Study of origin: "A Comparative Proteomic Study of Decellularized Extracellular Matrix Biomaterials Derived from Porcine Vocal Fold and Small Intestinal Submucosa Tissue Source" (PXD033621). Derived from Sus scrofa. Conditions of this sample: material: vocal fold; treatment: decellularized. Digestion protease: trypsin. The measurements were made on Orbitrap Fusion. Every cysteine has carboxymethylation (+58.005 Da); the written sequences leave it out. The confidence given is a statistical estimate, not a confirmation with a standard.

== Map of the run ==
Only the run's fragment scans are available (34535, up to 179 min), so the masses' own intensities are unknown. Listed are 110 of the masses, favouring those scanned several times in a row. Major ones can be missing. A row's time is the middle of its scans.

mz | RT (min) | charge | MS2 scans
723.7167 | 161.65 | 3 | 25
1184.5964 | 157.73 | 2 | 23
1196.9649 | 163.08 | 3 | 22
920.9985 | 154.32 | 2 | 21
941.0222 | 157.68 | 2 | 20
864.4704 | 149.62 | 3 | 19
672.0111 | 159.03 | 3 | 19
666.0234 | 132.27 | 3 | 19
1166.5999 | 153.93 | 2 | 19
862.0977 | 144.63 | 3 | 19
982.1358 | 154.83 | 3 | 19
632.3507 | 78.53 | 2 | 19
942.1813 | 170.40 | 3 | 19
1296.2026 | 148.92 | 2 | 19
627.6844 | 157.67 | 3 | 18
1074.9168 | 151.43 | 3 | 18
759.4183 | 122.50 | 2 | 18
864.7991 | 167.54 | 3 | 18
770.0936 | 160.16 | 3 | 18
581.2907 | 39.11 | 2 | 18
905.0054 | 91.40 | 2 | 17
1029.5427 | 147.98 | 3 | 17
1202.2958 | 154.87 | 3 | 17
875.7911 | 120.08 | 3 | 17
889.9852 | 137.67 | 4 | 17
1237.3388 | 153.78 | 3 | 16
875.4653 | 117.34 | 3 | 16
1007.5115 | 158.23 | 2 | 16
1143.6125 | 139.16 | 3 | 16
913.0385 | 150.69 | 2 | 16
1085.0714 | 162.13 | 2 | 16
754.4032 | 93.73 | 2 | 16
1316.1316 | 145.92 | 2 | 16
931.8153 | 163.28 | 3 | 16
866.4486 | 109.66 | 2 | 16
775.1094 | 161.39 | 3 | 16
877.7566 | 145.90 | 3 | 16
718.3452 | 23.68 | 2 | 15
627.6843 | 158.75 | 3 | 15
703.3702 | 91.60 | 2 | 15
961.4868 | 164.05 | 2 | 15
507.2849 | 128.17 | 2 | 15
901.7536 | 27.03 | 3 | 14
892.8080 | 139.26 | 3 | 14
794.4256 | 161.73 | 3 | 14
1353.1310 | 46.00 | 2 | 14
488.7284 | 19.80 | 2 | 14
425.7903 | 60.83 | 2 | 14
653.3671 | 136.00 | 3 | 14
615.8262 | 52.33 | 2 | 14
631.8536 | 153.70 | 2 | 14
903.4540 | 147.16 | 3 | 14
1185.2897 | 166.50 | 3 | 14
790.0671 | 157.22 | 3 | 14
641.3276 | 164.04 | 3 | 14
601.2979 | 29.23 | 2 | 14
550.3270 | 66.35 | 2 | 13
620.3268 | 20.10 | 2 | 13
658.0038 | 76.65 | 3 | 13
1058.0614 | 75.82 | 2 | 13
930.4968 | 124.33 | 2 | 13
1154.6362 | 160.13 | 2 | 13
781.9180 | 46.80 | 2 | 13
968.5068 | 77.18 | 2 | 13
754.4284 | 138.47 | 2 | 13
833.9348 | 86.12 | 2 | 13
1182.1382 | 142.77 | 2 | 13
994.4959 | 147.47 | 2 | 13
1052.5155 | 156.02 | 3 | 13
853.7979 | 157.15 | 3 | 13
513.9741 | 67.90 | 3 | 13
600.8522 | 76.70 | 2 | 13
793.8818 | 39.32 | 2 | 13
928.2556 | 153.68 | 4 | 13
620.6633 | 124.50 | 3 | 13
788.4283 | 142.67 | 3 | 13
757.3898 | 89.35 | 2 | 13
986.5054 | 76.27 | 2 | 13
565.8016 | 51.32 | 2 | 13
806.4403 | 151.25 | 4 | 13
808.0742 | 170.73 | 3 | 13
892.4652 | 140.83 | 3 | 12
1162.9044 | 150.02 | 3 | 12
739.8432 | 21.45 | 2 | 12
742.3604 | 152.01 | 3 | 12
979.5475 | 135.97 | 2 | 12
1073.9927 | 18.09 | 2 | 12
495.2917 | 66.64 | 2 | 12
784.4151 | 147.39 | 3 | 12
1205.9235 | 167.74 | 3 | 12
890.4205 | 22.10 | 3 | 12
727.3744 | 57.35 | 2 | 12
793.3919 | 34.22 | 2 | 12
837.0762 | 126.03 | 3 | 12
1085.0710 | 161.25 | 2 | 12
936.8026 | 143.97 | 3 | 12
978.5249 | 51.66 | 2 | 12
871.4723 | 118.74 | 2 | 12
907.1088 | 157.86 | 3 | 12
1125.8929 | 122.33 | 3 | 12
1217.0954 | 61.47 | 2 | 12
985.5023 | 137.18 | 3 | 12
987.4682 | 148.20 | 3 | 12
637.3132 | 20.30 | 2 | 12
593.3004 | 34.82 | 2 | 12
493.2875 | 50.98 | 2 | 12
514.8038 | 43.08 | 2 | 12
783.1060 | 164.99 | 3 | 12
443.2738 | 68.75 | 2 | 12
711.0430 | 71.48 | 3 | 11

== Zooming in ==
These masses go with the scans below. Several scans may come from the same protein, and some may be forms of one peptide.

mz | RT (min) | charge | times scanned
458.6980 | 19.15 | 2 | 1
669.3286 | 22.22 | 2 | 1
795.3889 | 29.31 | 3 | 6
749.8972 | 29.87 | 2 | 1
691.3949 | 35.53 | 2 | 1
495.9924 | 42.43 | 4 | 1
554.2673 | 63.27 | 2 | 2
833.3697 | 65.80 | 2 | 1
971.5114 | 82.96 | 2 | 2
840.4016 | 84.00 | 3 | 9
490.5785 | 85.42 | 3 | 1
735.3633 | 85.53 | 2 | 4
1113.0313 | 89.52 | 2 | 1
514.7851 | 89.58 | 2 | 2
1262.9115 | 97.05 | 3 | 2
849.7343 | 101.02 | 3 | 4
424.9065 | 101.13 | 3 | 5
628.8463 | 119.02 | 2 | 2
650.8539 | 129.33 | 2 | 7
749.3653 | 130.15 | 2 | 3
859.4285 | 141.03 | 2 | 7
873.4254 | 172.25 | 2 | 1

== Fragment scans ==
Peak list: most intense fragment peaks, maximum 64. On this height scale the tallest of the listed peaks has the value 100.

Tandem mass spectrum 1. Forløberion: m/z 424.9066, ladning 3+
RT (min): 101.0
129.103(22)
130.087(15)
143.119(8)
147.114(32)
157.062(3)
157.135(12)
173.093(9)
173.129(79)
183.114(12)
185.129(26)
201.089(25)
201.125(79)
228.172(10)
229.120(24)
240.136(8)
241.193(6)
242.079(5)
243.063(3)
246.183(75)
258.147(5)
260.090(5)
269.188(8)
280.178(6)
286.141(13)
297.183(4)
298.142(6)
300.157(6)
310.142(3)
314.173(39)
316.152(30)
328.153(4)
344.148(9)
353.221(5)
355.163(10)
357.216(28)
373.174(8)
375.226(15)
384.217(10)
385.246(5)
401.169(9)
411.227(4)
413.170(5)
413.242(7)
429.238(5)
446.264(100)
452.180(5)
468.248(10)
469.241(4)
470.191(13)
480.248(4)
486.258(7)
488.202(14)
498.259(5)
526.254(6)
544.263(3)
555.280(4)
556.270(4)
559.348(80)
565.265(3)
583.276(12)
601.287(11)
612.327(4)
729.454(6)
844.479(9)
Annotated peaks: 147.114: y1, 246.183: y2, 375.226: y3, 446.264: y4, 559.348: y5, 280.178: y5++, 729.454: y7, 844.479: y8, 201.125: b2, 316.152: b3, 429.238: b4, 544.263: b5, 601.287: b6, 129.103: y1-H2O, 130.087: y1-NH3, 228.172: y2-H2O, 357.216: y3-H2O, 183.114: b2-H2O, 298.142: b3-H2O, 411.227: b4-H2O, 526.254: b5-H2O, 583.276: b6-H2O, 173.129: a2, 157.135: internal-IA-CO, 173.093: internal-AE-CO, 185.129: internal-IA, 201.089: internal-AE, 229.120: internal-LD, 286.141: internal-LDG, 300.157: internal-AEV, 314.173: internal-IAE, 344.148: internal-DLD, 401.169: internal-DLDG, 413.242: internal-IAEV
Candidate: SLDLDGIIAEVK - confident

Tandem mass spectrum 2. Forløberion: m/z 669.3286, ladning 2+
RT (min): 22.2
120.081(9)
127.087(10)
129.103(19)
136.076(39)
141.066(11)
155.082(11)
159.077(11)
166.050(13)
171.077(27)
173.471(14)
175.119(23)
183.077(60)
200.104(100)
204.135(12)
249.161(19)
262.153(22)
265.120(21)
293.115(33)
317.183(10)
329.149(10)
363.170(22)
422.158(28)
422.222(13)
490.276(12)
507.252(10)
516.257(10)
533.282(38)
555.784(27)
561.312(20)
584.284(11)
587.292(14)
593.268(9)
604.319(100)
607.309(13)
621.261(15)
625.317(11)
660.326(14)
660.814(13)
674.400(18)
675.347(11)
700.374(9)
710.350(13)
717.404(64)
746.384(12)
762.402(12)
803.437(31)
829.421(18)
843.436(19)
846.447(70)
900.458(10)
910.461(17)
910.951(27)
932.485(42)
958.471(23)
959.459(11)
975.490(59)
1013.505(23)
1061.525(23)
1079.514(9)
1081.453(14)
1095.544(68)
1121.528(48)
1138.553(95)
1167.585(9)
Annotated peaks: 175.119: y1, 262.153: y2, 533.282: y4, 604.319: y5, 717.404: y6, 846.447: y7, 975.490: y8, 1138.553: y9, 200.104: b2, 363.170: b3, 516.257: y4-NH3, 587.292: y5-NH3, 700.374: y6-NH3, 829.421: y7-NH3, 958.471: y8-NH3, 1121.528: y9-NH3, 183.077: b2-NH3, 660.326: prec-H2O++, 660.814: prec-NH3++, 265.120: internal-YE-CO, 293.115: internal-YE, 422.158: internal-YEE, 136.076: imm(Y)
Candidate: AQYEEIANR[Deamidated]SR - fairly confident

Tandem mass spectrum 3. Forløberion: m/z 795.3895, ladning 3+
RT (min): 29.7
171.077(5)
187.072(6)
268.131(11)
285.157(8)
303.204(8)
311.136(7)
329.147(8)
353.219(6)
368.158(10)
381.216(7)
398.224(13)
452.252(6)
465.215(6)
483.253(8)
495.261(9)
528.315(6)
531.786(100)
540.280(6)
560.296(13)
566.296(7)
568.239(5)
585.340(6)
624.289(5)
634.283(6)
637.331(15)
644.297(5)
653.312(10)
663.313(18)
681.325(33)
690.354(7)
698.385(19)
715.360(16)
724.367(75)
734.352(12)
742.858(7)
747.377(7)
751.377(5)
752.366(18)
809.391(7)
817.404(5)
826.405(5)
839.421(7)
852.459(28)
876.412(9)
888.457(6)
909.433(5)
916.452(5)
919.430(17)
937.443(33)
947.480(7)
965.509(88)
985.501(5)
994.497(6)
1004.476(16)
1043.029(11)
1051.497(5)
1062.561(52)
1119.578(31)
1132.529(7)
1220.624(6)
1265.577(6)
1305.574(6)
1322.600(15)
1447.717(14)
Annotated peaks: nothing assigned
Candidate: no peptide assigned

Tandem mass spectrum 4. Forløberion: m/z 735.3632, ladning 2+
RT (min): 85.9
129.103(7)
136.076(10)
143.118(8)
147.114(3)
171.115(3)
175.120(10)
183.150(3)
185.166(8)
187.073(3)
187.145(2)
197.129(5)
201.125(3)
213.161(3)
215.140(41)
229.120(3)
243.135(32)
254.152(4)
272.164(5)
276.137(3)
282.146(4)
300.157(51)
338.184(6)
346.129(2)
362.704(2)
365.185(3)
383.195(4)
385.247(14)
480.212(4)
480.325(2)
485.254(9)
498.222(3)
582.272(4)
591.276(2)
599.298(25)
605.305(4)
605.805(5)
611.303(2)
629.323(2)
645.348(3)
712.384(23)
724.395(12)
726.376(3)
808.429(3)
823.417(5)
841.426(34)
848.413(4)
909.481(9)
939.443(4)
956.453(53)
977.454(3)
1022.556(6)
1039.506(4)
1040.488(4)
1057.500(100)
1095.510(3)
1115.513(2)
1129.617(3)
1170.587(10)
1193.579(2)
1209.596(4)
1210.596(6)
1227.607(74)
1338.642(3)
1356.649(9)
Annotated peaks: 175.120: y1, 338.184: y2, 485.254: y3, 599.298: y4, 712.384: y5, 841.426: y6, 956.453: y7, 1057.500: y8, 1170.587: y9, 1227.607: y10, 1356.649: y11, 243.135: b2, 300.157: b3, 629.323: b6, 582.272: y4-NH3, 823.417: y6-H2O, 1209.596: y10-H2O, 605.305: y10-H2O++, 1338.642: y11-H2O, 282.146: b3-H2O, 611.303: b6-H2O, 215.140: a2, 272.164: a3, 143.118: internal-GL-CO, 171.115: internal-GL, 187.073: internal-EG, 346.129: internal-TDE, 136.076: imm(Y), 605.805: y10-H2O++ iso1, 1210.596: y10-H2O iso1
Candidate: LEGLTDEINFYR - fairly confident

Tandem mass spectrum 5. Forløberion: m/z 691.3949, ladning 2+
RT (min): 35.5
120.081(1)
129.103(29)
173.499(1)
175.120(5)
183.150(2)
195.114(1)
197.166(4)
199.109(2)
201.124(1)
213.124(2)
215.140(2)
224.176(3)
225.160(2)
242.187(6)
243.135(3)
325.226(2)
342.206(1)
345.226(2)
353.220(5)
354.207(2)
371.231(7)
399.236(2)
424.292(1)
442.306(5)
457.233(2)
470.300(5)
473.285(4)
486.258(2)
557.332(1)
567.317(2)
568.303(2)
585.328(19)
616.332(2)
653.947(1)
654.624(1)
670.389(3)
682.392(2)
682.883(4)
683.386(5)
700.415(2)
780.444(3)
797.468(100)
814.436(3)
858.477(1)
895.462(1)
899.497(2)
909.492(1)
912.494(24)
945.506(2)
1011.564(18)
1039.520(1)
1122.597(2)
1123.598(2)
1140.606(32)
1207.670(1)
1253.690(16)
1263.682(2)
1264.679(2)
Annotated peaks: 175.120: y1, 345.226: y3, 473.285: y4, 700.415: y6, 797.468: y7, 399.236: y7++, 912.494: y8, 1011.564: y9, 1140.606: y10, 1253.690: y11, 242.187: b2, 371.231: b3, 470.300: b4, 585.328: b5, 1207.670: b11, 683.386: y6-NH3, 780.444: y7-NH3, 895.462: y8-NH3, 1122.597: y10-H2O, 224.176: b2-H2O, 225.160: b2-NH3, 353.220: b3-H2O, 354.207: b3-NH3, 567.317: b5-H2O, 568.303: b5-NH3, 442.306: a4, 557.332: a5, 682.392: prec-H2O++, 682.883: prec-NH3++, 215.140: internal-LE-CO, 243.135: internal-LE, 342.206: internal-LEV, 457.233: internal-LEVD, 1123.598: y10-H2O iso1
Candidate: KLEVDPNIQAVR - confident

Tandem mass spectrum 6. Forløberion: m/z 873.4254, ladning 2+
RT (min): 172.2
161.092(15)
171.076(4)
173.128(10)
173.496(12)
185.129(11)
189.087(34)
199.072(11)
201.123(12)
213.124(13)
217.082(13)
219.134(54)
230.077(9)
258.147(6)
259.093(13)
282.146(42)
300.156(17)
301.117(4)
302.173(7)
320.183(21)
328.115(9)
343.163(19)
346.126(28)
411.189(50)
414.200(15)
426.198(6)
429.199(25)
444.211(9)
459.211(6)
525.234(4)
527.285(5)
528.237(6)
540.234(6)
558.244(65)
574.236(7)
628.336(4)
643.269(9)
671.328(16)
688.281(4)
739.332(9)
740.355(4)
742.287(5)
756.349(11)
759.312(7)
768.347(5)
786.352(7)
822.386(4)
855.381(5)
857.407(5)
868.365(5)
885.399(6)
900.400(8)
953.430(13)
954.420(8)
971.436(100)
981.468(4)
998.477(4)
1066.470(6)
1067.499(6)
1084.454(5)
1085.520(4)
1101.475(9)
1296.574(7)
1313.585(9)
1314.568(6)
Annotated peaks: 219.134: y2, 320.183: y3, 213.124: b2, 300.156: b3, 429.199: b4, 558.244: b5, 671.328: b6, 786.352: b7, 900.400: b8, 971.436: b9, 1313.585: b12, 201.123: y2-H2O, 302.173: y3-H2O, 282.146: b3-H2O, 411.189: b4-H2O, 540.234: b5-H2O, 768.347: b7-H2O, 953.430: b9-H2O, 1067.499: b10-NH3, 1296.574: b12-NH3, 185.129: a2, 161.092: internal-TS-CO, 171.076: internal-TS-H2O, 189.087: internal-TS, 199.072: internal-SE-H2O, 217.082: internal-SE, 230.077: internal-DN, 259.093: internal-EE, 301.117: internal-DNA, 328.115: internal-SEE-H2O, 343.163: internal-LDN, 346.126: internal-SEE, 414.200: internal-LDNA, 444.211: internal-NDIT, 459.211: internal-ISEE
Candidate: [Formyl]-AISEELDNALNDITSL - fairly confident

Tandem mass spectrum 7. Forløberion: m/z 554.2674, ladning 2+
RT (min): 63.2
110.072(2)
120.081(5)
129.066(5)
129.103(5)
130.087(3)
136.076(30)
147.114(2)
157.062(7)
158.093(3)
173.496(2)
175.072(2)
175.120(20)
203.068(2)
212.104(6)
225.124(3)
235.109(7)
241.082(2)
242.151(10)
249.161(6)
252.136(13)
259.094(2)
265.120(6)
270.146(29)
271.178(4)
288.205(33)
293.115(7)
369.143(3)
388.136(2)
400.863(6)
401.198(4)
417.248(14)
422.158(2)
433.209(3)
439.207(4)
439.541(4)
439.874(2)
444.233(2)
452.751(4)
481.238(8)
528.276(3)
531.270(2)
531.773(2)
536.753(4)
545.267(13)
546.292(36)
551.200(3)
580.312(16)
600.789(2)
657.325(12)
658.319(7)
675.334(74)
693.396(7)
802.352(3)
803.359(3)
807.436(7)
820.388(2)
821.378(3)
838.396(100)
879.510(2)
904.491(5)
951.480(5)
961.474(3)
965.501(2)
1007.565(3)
Annotated peaks: 175.120: y1, 288.205: y2, 417.248: y3, 546.292: y4, 675.334: y5, 838.396: y6, 951.480: y7, 157.062: b1, 270.146: b2, 433.209: b3, 158.093: y1-NH3, 271.178: y2-NH3, 528.276: y4-H2O, 657.325: y5-H2O, 820.388: y6-H2O, 821.378: y6-NH3, 252.136: b2-H2O, 129.066: a1, 242.151: a2, 545.267: prec-H2O++, 241.082: internal-EE-H2O, 259.094: internal-EE, 265.120: internal-YE-CO, 293.115: internal-YE, 388.136: internal-EEE, 422.158: internal-YEE, 551.200: internal-YEEE, 136.076: imm(Y)
Candidate: [Formyl]-QLYEEEIR - fairly confident

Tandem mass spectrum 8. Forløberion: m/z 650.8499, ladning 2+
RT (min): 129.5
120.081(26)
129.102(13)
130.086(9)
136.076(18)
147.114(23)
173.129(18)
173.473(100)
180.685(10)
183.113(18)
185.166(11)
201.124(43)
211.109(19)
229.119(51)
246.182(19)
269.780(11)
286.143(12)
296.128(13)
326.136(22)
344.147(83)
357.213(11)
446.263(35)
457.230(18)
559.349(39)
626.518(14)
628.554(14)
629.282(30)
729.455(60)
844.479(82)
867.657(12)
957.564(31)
Compared with scan 1, this peptide measures about 27.99 Da heavier. The peaks in common include scan 1's y1, y2, y4, y5, y7 and y8. Moved by the same mass: that scan's b2 to 229.119, b3 to 344.147, b4 to 457.230, b6 to 629.282.
Annotated peaks: 147.114: y1, 246.182: y2, 446.263: y4, 559.349: y5, 729.455: y7, 844.479: y8, 957.564: y9, 229.119: b2, 344.147: b3, 457.230: b4, 629.282: b6, 129.102: y1-H2O, 130.086: y1-NH3, 357.213: y3-H2O, 211.109: b2-H2O, 326.136: b3-H2O, 201.124: a2, 286.143: internal-LDG
Candidate: [Formyl]-SLDLDGIIAEVK - fairly confident

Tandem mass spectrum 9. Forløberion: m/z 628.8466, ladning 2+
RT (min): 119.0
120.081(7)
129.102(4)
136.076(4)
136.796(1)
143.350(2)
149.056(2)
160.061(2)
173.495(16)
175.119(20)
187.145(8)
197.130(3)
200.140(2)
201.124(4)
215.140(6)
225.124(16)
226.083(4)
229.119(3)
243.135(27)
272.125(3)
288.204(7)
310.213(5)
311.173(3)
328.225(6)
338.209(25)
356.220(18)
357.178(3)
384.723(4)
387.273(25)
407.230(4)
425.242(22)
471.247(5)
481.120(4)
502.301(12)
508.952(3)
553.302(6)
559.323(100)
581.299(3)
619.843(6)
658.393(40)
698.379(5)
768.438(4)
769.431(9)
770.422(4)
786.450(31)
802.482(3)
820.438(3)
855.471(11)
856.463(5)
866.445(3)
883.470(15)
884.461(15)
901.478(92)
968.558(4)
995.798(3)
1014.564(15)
Annotated peaks: 786.450: y6, 901.478: y7, 1014.564: y8, 243.135: b2, 356.220: b3, 471.247: b4, 129.102: y1-H2O, 768.438: y6-H2O, 769.431: y6-NH3, 384.723: y6-H2O++, 883.470: y7-H2O, 884.461: y7-NH3, 225.124: b2-H2O, 338.209: b3-H2O, 215.140: a2, 328.225: a3, 619.843: prec-H2O++, 201.124: internal-ID-CO, 229.119: internal-ID, 120.081: imm(F)
Candidate: [Formyl]-LTIDLHFLEK - doubtful

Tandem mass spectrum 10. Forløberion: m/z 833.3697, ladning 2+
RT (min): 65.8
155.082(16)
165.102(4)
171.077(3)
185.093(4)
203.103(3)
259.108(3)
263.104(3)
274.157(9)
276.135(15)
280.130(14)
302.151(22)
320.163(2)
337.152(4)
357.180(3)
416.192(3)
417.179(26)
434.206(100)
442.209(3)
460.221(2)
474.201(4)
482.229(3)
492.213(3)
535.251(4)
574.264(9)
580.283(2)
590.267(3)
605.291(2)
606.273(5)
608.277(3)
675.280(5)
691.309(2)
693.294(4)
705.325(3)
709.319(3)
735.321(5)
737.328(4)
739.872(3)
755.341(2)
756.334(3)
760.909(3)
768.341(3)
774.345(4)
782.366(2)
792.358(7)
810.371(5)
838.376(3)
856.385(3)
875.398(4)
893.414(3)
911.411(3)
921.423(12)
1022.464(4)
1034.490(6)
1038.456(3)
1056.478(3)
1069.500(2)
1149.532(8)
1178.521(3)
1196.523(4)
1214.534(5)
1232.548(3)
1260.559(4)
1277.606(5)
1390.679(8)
Annotated peaks: 280.130: y2, 337.152: y3, 434.206: y4, 535.251: y5, 755.341: y7, 856.385: y8, 1069.500: y11, 203.103: b2, 810.371: b9, 911.411: b10, 1232.548: b13, 263.104: y2-NH3, 416.192: y4-H2O, 417.179: y4-NH3, 574.264: y6-H2O, 737.328: y7-H2O, 838.376: y8-H2O, 185.093: b2-H2O, 492.213: b5-H2O, 693.294: b8-H2O, 792.358: b9-H2O, 1214.534: b13-H2O, 782.366: a9, 155.082: internal-PG, 302.151: internal-PGF
Candidate: TTSGYSGGVTYGTPGFN - confident

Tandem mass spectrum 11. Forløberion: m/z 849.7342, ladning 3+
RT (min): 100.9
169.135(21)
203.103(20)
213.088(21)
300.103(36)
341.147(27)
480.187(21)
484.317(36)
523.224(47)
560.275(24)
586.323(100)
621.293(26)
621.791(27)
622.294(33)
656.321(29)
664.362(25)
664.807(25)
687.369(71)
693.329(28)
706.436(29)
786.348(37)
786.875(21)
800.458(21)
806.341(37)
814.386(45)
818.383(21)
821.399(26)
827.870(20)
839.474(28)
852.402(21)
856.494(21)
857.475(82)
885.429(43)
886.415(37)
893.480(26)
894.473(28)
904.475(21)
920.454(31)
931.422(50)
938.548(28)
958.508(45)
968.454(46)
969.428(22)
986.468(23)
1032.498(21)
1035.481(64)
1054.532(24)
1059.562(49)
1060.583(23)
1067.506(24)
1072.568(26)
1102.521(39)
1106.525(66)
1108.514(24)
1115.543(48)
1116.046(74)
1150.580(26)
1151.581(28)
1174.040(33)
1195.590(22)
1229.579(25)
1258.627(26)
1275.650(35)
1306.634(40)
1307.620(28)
Annotated peaks: 586.323: y5, 687.369: y6, 800.458: y7, 857.475: y8, 958.508: y9, 1059.562: y10, 1275.650: y12, 1108.514: y20++, 203.103: b2, 839.474: y8-H2O, 1258.627: y12-NH3, 1035.481: y19-NH3++, 341.147: internal-PDQ
Candidate: TTEECLAYFGVSETTGLTPDQVK - doubtful; alternatively [Formyl]-CKPVNTFVHESLADVQAVCSQK - doubtful; alternatively CK[Formyl]PVNTFVHESLADVQAVCSQK - doubtful

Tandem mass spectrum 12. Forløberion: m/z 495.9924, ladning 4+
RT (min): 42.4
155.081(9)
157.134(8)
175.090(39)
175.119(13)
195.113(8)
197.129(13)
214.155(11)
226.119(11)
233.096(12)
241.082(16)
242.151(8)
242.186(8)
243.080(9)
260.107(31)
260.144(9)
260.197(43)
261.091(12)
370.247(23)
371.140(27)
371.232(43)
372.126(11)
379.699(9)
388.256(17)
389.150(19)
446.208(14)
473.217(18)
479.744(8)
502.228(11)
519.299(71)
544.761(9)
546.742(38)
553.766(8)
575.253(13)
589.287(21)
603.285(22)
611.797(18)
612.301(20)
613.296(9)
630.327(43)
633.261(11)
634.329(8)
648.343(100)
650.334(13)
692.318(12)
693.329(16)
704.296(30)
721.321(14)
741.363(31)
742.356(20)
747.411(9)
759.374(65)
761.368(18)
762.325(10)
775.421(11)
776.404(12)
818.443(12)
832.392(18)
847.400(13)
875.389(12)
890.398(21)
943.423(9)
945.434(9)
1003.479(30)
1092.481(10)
Annotated peaks: 260.197: y2, 388.256: y3, 519.299: y4, 648.343: y5, 776.404: y6, 446.208: b4, 575.253: b5, 704.296: b6, 832.392: b7, 1092.481: b9, 546.742: b9++, 603.285: b10++, 242.186: y2-H2O, 370.247: y3-H2O, 371.232: y3-NH3, 630.327: y5-H2O, 759.374: y6-NH3, 379.699: y6-H2O++, 473.217: b8-H2O++, 175.090: a2, 214.155: internal-IQ-CO, 233.096: internal-ME-CO, 242.151: internal-IQ, 243.080: internal-ME-H2O, 260.107: internal-MQ, 260.144: internal-MK, 261.091: internal-ME, 371.140: internal-QEM-H2O, 389.150: internal-QEM
Candidate: AMKDEEKMEIQEMQLK - tentative; alternatively AMKDEEKMELQEMQLK - tentative
The sequence fits with Ile and with Leu.

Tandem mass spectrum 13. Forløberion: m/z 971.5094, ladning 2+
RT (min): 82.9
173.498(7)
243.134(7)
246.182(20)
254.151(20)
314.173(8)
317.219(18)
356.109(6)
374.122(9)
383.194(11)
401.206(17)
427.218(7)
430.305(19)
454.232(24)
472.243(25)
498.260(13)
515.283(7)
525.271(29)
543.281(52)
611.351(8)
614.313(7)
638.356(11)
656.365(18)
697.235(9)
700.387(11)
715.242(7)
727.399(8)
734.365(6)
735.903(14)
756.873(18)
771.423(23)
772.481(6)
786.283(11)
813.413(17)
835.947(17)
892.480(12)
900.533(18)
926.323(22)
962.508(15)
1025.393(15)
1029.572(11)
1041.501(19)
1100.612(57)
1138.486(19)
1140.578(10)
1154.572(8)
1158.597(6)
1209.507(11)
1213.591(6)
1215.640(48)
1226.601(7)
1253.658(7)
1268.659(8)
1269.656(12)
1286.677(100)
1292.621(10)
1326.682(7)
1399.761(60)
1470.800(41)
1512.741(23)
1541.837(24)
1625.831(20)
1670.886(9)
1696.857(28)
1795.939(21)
Annotated peaks: 246.182: y2, 317.219: y3, 430.305: y4, 772.481: y7, 900.533: y8, 1029.572: y9, 1100.612: y10, 1215.640: y11, 1286.677: y12, 1399.761: y13, 700.387: y13++, 1470.800: y14, 735.903: y14++, 1541.837: y15, 771.423: y15++, 1670.886: y16, 835.947: y16++, 892.480: y17++, 401.206: b4, 472.243: b5, 543.281: b6, 656.365: b7, 727.399: b8, 1326.682: b13, 1512.741: b15, 756.873: b15++, 1625.831: b16, 813.413: b16++, 1696.857: b17, 1795.939: b18, 1268.659: y12-H2O, 1269.656: y12-NH3, 254.151: b3-H2O, 383.194: b4-H2O, 454.232: b5-H2O, 525.271: b6-H2O, 638.356: b7-H2O, 515.283: a6, 962.508: prec-H2O++, 243.134: internal-LE, 314.173: internal-LEA
Candidate: ASLEAAIADAEQRGELAVK - fairly confident

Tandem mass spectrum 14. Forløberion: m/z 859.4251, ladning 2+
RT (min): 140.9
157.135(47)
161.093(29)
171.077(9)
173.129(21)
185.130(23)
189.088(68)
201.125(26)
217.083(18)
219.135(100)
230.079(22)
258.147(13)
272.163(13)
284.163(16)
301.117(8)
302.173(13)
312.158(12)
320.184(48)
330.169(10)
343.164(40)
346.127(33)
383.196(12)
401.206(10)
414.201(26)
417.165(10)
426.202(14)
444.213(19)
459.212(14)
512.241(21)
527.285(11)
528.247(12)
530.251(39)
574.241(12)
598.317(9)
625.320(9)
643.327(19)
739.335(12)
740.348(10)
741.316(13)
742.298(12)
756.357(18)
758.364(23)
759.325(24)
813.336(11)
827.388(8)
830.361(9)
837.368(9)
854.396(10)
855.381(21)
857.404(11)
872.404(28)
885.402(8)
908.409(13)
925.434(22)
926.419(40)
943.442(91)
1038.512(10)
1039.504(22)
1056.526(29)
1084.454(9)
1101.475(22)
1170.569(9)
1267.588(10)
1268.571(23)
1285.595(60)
Compared with scan 6, the neutral mass is about 28.00 Da lighter. Shared peaks include that scan's y2 and y3. Shifted by that mass: scan 6's b2 to 185.130, b3 to 272.163, b4 to 401.206, b5 to 530.251, b6 to 643.327.
Annotated peaks: 219.135: y2, 320.184: y3, 185.130: b2, 272.163: b3, 401.206: b4, 530.251: b5, 643.327: b6, 758.364: b7, 872.404: b8, 943.442: b9, 1056.526: b10, 1170.569: b11, 1285.595: b12, 201.125: y2-H2O, 302.173: y3-H2O, 383.196: b4-H2O, 512.241: b5-H2O, 625.320: b6-H2O, 740.348: b7-H2O, 854.396: b8-H2O, 855.381: b8-NH3, 925.434: b9-H2O, 926.419: b9-NH3, 1038.512: b10-H2O, 1039.504: b10-NH3, 1267.588: b12-H2O, 1268.571: b12-NH3, 157.135: a2, 161.093: internal-TS-CO, 171.077: internal-TS-H2O, 189.088: internal-TS, 217.083: internal-SE, 230.079: internal-DN, 301.117: internal-DNA, 312.158: internal-ISE-H2O, 330.169: internal-ISE, 343.164: internal-LDN, 346.127: internal-SEE, 414.201: internal-LDNA, 444.213: internal-NDIT, 459.212: internal-ISEE
Candidate: AISEELDNALNDITSL - confident

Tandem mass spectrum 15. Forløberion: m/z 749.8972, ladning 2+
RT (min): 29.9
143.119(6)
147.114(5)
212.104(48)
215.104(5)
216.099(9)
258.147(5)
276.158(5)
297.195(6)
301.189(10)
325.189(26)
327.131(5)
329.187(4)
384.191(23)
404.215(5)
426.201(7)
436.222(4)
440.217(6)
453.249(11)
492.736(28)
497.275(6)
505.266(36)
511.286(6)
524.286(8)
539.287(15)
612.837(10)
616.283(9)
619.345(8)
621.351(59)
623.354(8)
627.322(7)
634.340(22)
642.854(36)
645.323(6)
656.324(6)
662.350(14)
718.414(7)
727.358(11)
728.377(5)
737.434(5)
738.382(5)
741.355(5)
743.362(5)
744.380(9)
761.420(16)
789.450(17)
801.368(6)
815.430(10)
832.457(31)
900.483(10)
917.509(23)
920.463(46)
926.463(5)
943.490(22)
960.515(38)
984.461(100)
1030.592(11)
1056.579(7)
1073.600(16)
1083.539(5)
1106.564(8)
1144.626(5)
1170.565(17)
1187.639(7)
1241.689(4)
Annotated peaks: 147.114: y1, 276.158: y2, 404.215: y3, 505.266: y4, 662.350: y5, 761.420: y6, 832.457: y7, 960.515: y8, 1073.600: y9, 1187.639: y10, 642.854: y11++, 215.104: b2, 426.201: b4, 539.287: b5, 738.382: b7, 258.147: y2-H2O, 645.323: y5-NH3, 815.430: y7-NH3, 943.490: y8-NH3, 1056.579: y9-NH3, 634.340: y11-NH3++, 325.189: internal-PNI, 327.131: internal-DPN, 440.217: internal-DPNI, 453.249: internal-PNIQ, 524.286: internal-PNIQA, 623.354: internal-PNIQAV
Candidate: VDPNIQAVR[Deamidated]TQEK - fairly confident

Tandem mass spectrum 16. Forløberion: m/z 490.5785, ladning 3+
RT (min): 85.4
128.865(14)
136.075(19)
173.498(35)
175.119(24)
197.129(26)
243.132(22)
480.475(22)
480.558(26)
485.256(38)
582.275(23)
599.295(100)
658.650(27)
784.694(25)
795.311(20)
Same neutral mass as scan 4, at another charge and at about the same time. Recurring here: that scan's b2, y1, y3 and y4.
Annotated peaks: 175.119: y1, 485.256: y3, 599.295: y4, 243.132: b2, 582.275: y4-NH3, 136.075: imm(Y)
Candidate: LEGLTDEINFYR - fairly confident

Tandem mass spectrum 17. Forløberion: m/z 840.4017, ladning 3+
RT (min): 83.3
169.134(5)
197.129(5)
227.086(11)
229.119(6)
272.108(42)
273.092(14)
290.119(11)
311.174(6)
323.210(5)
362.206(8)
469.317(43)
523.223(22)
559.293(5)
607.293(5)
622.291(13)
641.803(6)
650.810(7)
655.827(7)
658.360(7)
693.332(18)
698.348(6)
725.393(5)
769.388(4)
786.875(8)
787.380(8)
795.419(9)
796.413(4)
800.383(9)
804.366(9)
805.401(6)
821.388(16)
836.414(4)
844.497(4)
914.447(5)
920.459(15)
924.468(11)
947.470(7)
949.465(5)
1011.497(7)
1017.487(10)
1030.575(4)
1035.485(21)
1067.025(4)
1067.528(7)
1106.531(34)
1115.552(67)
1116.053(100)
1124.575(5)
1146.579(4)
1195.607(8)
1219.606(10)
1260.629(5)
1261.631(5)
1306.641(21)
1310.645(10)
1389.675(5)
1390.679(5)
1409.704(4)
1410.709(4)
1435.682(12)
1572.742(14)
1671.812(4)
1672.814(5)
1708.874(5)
Annotated peaks: 362.206: y3, 523.223: y4, 622.291: y5, 693.332: y6, 821.388: y7, 920.459: y8, 1035.485: y9, 1106.531: y10, 1219.606: y11, 1306.641: y12, 1435.682: y13, 1572.742: y14, 786.875: y14++, 1671.812: y15, 836.414: y15++, 1017.487: y18++, 1067.025: y19++, 1115.552: y20++, 290.119: b2, 947.470: b8, 607.293: b10++, 650.810: b11++, 800.383: b14++, 949.465: b17++, 804.366: y7-NH3, 272.108: b2-H2O, 273.092: b2-NH3, 641.803: b11-H2O++, 698.348: b12-H2O++, 169.134: internal-PV-CO, 197.129: internal-PV, 311.174: internal-PVN, 559.293: internal-PVNTF, 658.360: internal-PVNTFV, 787.380: y14++ iso1, 1067.528: y19++ iso1, 1116.053: y20++ iso1, 1672.814: y15 iso1
Candidate: CKPVNTFVHESLADVQAVCSQK - confident

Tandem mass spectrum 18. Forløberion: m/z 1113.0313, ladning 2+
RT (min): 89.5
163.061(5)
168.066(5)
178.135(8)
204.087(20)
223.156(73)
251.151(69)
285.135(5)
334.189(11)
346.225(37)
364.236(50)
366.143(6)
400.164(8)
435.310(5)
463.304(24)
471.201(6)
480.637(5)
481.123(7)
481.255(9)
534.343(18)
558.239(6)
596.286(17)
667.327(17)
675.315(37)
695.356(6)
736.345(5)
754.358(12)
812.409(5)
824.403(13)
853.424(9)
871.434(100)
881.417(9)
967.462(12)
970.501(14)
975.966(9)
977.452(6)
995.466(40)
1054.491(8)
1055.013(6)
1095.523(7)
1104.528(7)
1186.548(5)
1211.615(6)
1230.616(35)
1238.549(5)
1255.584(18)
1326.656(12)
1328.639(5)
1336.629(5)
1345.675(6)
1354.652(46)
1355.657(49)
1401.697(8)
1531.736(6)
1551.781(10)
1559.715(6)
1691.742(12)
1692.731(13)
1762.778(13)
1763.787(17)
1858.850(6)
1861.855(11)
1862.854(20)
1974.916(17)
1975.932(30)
Annotated peaks: 675.315: y6, 871.434: y8, 970.501: y9, 1230.616: y11, 1401.697: y13, 1691.742: y15, 1762.778: y16, 1861.855: y17, 1974.916: y18, 251.151: b2, 364.236: b3, 463.304: b4, 534.343: b5, 695.356: b6, 824.403: b7, 881.417: b8, 995.466: b9, 1255.584: b11, 1354.652: b12, 1054.491: b19++, 853.424: y8-H2O, 1326.656: y12-H2O, 346.225: b3-H2O, 977.452: b9-H2O, 1238.549: b11-NH3, 1336.629: b12-H2O, 223.156: a2, 435.310: a4, 1104.528: prec-NH3++, 285.135: internal-HF, 334.189: internal-PVH, 400.164: internal-HFD, 471.201: internal-HFDA, 481.255: internal-PVHF, 596.286: internal-PVHFD, 667.327: internal-PVHFDA, 1355.657: b12 iso1, 1692.731: y15 iso1, 1763.787: y16 iso1, 1862.854: y17 iso1, 1975.932: y18 iso1
Candidate: HIIVACEGNPYVPVHFDASV - fairly confident

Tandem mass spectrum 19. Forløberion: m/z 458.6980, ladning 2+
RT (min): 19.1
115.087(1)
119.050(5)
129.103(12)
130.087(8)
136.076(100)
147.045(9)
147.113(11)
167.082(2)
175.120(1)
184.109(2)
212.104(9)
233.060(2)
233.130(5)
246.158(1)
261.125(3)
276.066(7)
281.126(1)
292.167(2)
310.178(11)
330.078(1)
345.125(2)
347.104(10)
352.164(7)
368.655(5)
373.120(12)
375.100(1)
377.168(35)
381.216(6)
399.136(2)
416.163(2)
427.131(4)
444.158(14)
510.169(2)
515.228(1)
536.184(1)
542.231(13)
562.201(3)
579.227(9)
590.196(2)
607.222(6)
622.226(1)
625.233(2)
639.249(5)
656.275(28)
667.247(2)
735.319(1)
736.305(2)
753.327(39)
Annotated peaks: 147.113: y1, 310.178: y2, 381.216: y3, 542.231: y4, 656.275: y5, 753.327: y6, 377.168: y6++, 261.125: b2, 536.184: b4, 607.222: b5, 129.103: y1-H2O, 130.087: y1-NH3, 292.167: y2-H2O, 639.249: y5-NH3, 736.305: y6-NH3, 368.655: y6-NH3++, 590.196: b5-NH3, 233.130: a2, 579.227: a5, 184.109: internal-PN-CO, 212.104: internal-PN, 233.060: internal-CA, 276.066: internal-NC, 347.104: internal-NCA, 373.120: internal-PNC, 444.158: internal-PNCA, 510.169: internal-NCAY, 136.076: imm(Y)
Candidate: YPNCAYK - confident

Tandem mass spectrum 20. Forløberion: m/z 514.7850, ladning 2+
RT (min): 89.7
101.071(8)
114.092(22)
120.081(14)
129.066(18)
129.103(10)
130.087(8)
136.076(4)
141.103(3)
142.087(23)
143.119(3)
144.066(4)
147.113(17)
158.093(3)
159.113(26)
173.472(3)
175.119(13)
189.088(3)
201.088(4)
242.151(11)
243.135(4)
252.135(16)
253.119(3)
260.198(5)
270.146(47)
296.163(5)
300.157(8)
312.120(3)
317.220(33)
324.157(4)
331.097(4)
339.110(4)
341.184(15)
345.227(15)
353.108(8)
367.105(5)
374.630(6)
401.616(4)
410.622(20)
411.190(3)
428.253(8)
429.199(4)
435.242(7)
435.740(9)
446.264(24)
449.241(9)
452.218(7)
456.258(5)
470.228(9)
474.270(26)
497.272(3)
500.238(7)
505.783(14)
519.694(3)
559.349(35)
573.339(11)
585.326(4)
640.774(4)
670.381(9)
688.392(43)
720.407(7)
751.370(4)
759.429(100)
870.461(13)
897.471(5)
Annotated peaks: 147.113: y1, 260.198: y2, 317.220: y3, 446.264: y4, 559.349: y5, 688.392: y6, 759.429: y7, 142.087: b1, 270.146: b2, 341.184: b3, 470.228: b4, 129.103: y1-H2O, 130.087: y1-NH3, 428.253: y4-H2O, 670.381: y6-H2O, 870.461: y8-NH3, 435.242: y8-H2O++, 252.135: b2-H2O, 253.119: b2-NH3, 324.157: b3-NH3, 452.218: b4-H2O, 751.370: b7-H2O, 114.092: a1, 242.151: a2, 505.783: prec-H2O++, 201.088: internal-AE, 243.135: internal-EI, 300.157: internal-IEG, 429.199: internal-EIEG, 101.071: imm(Q)
Candidate: [Formyl]-LQAEIEGLK - fairly confident

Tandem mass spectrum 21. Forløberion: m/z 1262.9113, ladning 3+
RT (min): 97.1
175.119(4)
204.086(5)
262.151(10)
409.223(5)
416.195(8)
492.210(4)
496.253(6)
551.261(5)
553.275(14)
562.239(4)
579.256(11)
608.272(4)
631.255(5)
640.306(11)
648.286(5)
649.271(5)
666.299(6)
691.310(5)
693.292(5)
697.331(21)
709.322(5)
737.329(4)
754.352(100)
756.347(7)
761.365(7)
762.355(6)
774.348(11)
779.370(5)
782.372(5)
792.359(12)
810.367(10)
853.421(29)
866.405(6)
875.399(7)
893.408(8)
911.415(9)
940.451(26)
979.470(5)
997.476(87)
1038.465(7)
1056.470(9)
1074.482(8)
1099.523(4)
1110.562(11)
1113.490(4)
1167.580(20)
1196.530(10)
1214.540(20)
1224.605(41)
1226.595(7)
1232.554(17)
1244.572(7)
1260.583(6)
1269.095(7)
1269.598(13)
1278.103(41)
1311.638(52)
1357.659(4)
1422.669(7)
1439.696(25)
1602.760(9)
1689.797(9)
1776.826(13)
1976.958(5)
Compared with scan 10, this peptide measures about 2120.99 Da heavier. Recurring here: that scan's b9, b10 and b13.
Annotated peaks: 175.119: y1, 262.151: y2, 409.223: y3, 496.253: y4, 553.275: y5, 640.306: y6, 697.331: y7, 754.352: y8, 853.421: y9, 940.451: y10, 997.476: y11, 1110.562: y12, 1167.580: y13, 1224.605: y14, 1311.638: y15, 1439.696: y16, 1602.760: y17, 1689.797: y18, 1776.826: y19, 1976.958: y21, 1278.103: y26++, 810.367: b9, 911.415: b10, 1074.482: b11, 1232.554: b13, 737.329: y8-NH3, 979.470: y11-H2O, 1422.669: y16-NH3, 1269.095: y26-H2O++, 1269.598: y26-NH3++, 492.210: b5-H2O, 693.292: b8-H2O, 792.359: b9-H2O, 893.408: b10-H2O, 1056.470: b11-H2O, 1113.490: b12-H2O, 1214.540: b13-H2O, 782.372: a9, 416.195: internal-PGFN, 579.256: internal-PGFNY
Candidate: TTSGYSGGVTYGTPGFNYSLSSYQSGGLGSVGGSGSFSR - confident

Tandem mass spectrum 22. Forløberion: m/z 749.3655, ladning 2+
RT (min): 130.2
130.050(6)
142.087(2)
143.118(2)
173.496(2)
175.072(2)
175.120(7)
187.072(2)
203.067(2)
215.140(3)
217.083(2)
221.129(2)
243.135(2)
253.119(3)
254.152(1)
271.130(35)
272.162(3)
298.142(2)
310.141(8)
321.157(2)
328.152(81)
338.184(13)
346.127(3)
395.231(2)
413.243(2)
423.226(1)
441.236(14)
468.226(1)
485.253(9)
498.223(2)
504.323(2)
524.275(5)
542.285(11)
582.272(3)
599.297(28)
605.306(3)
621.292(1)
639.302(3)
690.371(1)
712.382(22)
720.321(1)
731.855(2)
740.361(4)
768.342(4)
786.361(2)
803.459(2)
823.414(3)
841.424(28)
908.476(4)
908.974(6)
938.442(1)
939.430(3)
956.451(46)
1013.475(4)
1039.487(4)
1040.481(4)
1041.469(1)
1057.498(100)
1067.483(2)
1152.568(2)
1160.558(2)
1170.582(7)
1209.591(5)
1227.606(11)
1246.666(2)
Relative to scan 16, the neutral mass is about 28.00 Da heavier. Recurring here: that scan's y1, y3 and y4. Moved by the same mass: scan 16's b2 to 271.130.
Annotated peaks: 175.120: y1, 338.184: y2, 485.253: y3, 599.297: y4, 712.382: y5, 841.424: y6, 956.451: y7, 1057.498: y8, 1170.582: y9, 1227.606: y10, 142.087: b1, 271.130: b2, 328.152: b3, 441.236: b4, 542.285: b5, 786.361: b7, 1013.475: b9, 1160.558: b10, 321.157: y2-NH3, 468.226: y3-NH3, 582.272: y4-NH3, 823.414: y6-H2O, 938.442: y7-H2O, 939.430: y7-NH3, 1039.487: y8-H2O, 1040.481: y8-NH3, 1152.568: y9-H2O, 1209.591: y10-H2O, 605.306: y10-H2O++, 253.119: b2-H2O, 310.141: b3-H2O, 423.226: b4-H2O, 524.275: b5-H2O, 639.302: b6-H2O, 768.342: b7-H2O, 243.135: a2, 413.243: a4, 740.361: prec-H2O++, 187.072: internal-EG, 215.140: internal-LT, 217.083: internal-TD, 254.152: internal-GLT-H2O, 272.162: internal-GLT, 346.127: internal-TDE
Candidate: [Formyl]-LEGLTDEINFYR - fairly confident

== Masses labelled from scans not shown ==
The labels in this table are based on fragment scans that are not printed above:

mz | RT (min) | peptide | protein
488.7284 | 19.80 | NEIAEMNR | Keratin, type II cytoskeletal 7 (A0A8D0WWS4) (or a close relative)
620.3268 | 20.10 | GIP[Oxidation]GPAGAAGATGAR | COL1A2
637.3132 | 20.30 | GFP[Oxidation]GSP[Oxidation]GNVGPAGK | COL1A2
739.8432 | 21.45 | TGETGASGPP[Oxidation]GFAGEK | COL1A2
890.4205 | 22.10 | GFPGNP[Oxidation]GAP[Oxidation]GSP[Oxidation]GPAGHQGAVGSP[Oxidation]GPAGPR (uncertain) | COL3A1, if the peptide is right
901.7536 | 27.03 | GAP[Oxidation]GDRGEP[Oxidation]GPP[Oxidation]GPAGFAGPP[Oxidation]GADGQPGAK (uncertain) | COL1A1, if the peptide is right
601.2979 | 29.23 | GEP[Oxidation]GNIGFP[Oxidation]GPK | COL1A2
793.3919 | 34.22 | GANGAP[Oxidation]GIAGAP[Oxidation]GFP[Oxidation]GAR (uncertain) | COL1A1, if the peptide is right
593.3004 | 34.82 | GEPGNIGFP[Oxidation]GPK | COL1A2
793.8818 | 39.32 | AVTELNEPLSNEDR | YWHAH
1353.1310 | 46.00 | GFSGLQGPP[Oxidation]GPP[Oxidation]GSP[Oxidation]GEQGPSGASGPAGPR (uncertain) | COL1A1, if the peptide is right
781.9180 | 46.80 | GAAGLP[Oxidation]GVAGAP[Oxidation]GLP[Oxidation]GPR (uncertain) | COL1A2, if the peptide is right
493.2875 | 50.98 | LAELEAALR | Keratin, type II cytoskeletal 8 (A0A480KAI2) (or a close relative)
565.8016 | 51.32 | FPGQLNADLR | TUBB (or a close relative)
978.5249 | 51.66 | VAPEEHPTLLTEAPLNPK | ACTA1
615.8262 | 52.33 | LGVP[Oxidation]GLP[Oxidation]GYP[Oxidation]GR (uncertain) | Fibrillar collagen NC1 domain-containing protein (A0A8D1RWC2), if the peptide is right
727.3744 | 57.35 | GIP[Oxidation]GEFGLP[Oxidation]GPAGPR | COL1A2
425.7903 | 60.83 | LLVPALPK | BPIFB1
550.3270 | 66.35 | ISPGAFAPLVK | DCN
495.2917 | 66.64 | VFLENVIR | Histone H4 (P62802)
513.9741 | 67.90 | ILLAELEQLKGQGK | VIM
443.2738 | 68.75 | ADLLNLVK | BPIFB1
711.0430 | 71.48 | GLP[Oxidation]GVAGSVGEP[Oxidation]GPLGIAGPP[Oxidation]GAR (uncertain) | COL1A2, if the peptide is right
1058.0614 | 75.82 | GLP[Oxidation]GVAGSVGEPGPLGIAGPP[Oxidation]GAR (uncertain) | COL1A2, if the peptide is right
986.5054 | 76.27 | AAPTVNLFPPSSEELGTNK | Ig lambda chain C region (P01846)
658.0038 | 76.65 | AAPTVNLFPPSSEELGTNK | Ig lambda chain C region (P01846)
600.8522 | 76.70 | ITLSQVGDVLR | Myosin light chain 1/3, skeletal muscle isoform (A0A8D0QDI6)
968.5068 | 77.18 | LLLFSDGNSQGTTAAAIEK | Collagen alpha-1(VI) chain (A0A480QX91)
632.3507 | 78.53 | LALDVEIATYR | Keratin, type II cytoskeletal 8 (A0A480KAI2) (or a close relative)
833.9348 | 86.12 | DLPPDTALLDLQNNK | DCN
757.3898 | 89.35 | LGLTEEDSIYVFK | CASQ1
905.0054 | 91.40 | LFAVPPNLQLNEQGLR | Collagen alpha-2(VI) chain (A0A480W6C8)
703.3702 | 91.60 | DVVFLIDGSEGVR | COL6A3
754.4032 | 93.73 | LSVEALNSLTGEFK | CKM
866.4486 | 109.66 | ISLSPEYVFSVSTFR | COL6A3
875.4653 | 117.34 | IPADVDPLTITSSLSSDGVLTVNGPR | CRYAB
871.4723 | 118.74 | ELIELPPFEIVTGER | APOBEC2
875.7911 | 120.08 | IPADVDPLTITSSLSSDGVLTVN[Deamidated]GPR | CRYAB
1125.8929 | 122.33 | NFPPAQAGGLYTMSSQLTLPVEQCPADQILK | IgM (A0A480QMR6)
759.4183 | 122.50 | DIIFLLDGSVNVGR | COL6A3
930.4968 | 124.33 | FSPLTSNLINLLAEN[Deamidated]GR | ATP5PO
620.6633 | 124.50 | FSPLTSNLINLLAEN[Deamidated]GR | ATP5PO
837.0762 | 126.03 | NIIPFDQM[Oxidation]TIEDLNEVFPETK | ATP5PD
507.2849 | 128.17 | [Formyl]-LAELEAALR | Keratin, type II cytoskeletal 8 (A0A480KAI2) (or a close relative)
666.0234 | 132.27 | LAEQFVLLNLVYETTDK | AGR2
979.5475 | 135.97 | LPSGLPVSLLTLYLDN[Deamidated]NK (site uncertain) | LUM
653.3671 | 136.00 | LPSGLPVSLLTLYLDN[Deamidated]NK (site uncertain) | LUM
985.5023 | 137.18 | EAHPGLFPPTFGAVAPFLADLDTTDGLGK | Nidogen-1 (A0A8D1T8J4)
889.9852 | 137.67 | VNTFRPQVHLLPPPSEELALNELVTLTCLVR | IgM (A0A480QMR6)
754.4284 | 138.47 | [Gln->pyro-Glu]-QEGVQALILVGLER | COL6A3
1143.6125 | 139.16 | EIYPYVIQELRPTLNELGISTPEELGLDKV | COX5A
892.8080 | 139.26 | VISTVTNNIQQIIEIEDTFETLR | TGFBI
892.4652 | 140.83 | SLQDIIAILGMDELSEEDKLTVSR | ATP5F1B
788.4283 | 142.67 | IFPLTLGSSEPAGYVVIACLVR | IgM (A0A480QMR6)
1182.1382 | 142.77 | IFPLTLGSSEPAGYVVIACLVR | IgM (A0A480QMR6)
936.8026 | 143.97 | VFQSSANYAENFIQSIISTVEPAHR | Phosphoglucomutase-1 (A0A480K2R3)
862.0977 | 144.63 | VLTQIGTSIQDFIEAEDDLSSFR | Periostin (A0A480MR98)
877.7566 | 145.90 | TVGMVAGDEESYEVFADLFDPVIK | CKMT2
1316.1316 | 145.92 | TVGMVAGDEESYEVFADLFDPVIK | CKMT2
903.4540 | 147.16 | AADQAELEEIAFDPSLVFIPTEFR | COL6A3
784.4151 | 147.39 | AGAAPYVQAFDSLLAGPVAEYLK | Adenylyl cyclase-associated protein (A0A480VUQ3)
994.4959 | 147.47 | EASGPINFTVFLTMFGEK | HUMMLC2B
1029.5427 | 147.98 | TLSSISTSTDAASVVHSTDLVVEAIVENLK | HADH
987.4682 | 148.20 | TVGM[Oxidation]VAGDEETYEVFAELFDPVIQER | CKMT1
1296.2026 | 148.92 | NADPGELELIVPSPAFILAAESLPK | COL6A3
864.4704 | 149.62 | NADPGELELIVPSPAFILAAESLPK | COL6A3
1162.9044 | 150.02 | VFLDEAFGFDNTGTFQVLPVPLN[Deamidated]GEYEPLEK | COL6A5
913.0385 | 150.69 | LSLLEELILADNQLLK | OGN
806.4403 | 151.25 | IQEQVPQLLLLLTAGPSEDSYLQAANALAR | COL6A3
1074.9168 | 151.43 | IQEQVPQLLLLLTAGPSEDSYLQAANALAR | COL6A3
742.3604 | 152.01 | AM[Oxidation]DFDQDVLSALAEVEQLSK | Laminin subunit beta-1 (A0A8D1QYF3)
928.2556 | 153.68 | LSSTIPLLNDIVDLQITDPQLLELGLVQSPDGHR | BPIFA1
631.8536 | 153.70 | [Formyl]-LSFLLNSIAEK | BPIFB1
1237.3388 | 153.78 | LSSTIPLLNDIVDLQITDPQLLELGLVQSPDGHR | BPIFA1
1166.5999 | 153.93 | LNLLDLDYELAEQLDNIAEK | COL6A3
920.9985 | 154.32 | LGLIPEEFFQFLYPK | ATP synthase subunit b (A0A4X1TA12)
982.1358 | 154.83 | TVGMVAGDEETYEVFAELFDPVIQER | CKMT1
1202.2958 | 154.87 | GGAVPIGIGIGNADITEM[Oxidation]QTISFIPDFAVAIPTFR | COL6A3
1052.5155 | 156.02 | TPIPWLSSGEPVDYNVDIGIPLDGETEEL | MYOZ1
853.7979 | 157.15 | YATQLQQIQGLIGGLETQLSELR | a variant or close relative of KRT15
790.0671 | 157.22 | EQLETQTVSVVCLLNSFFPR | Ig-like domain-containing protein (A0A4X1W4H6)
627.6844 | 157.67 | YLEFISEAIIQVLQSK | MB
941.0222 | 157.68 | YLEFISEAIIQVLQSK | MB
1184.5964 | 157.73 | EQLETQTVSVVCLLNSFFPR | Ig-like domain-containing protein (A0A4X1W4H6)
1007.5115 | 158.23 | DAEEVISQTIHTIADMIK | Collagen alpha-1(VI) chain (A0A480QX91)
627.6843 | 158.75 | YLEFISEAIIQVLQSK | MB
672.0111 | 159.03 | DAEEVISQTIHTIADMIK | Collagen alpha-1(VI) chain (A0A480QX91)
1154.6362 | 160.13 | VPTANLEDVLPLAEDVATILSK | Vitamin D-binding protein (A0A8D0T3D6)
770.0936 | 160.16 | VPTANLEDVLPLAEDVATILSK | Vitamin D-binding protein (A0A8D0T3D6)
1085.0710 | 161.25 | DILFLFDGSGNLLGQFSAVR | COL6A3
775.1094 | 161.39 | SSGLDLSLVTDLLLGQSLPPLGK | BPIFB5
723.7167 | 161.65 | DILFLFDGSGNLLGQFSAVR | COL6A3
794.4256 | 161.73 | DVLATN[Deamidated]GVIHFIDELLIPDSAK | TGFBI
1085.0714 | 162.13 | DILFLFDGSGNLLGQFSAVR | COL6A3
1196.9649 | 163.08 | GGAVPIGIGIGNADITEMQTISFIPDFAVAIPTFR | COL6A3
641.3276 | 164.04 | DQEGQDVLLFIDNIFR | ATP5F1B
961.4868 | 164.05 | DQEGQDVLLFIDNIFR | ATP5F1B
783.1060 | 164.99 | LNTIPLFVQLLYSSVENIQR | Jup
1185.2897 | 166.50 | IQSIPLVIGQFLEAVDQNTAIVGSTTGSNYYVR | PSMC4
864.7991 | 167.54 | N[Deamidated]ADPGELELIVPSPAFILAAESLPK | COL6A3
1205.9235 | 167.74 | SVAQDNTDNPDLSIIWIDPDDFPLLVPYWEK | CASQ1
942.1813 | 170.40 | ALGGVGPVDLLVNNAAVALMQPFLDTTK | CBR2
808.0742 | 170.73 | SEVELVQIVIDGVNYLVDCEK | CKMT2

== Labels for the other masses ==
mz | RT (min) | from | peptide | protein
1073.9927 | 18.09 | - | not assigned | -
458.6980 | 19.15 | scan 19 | YPNCAYK | RNASE1 of Bos taurus, a contaminant
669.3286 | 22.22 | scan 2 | AQYEEIANR[Deamidated]SR | Keratin, type II cytoskeletal 8 (A0A480KAI2) (or a close relative)
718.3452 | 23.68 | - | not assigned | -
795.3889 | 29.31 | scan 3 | not assigned | -
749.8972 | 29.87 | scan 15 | VDPNIQAVR[Deamidated]TQEK | Keratin, type II cytoskeletal 8 (A0A480KAI2) (or a close relative)
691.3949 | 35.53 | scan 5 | KLEVDPNIQAVR | Keratin, type II cytoskeletal 8 (A0A480KAI2) (or a close relative)
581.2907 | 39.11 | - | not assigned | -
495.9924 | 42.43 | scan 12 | AMKDEEKMEIQEMQLK (I or L uncertain) | TPM2
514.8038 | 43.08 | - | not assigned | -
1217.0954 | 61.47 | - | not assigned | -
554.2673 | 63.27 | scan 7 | [Formyl]-QLYEEEIR | Keratin, type II cytoskeletal 8 (A0A480KAI2) (or a close relative)
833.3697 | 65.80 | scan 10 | TTSGYSGGVTYGTPGFN | Keratin, type II cytoskeletal 8 (A0A480KAI2) (or a close relative)
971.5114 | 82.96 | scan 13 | ASLEAAIADAEQRGELAVK | Keratin, type II cytoskeletal 8 (A0A480KAI2) (or a close relative)
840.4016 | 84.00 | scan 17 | CKPVNTFVHESLADVQAVCSQK | RNASE1 of Bos taurus, a contaminant
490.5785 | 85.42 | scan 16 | LEGLTDEINFYR | Keratin, type II cytoskeletal 8 (A0A480KAI2) (or a close relative)
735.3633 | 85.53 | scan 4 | LEGLTDEINFYR | Keratin, type II cytoskeletal 8 (A0A480KAI2) (or a close relative)
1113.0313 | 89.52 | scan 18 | HIIVACEGNPYVPVHFDASV | RNASE1 of Bos taurus, a contaminant
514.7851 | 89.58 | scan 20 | [Formyl]-LQAEIEGLK | Keratin, type II cytoskeletal 8 (A0A480KAI2) (or a close relative)
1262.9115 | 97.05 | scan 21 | TTSGYSGGVTYGTPGFNYSLSSYQSGGLGSVGGSGSFSR | Keratin, type II cytoskeletal 8 (A0A480KAI2) (or a close relative)
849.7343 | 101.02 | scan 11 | TTEECLAYFGVSETTGLTPDQVK (only a guess) | ATP2A1, if the peptide is right
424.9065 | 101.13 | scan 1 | SLDLDGIIAEVK | Keratin, type II cytoskeletal 8 (A0A480KAI2) (or a close relative)
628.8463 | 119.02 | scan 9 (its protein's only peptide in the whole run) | [Formyl]-LTIDLHFLEK (only a guess) | HAUS6, if the peptide is right (rests on one peptide)
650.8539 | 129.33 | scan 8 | [Formyl]-SLDLDGIIAEVK | Keratin, type II cytoskeletal 8 (A0A480KAI2) (or a close relative)
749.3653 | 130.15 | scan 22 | [Formyl]-LEGLTDEINFYR | Keratin, type II cytoskeletal 8 (A0A480KAI2) (or a close relative)
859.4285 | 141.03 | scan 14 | AISEELDNALNDITSL | TPM2
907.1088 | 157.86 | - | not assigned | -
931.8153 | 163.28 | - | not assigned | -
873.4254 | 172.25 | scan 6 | [Formyl]-AISEELDNALNDITSL | TPM2

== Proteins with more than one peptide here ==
- Scans 1, 2, 4, 5, 7, 8, 10, 13, 15, 16, 20, 21 and 22: 10 peptides of Keratin, type II cytoskeletal 8 (A0A480KAI2). These scans cover residues 120-135, 257-276, 296-318, 360-368, 372-390 and 458-496 of its 524 residues.
- Scans 6, 12 and 14: 2 peptides of Tropomyosin 2 (TPM2, A0A8D0X948). These scans cover residues 209-224 and 344-359 of its 359 residues.
- Scans 17, 18 and 19: 3 peptides of Ribonuclease pancreatic (RNASE1, P61823, Bos taurus), a common contaminant. These scans cover residues 66-87, 118-124 and 131-150 of its 150 residues.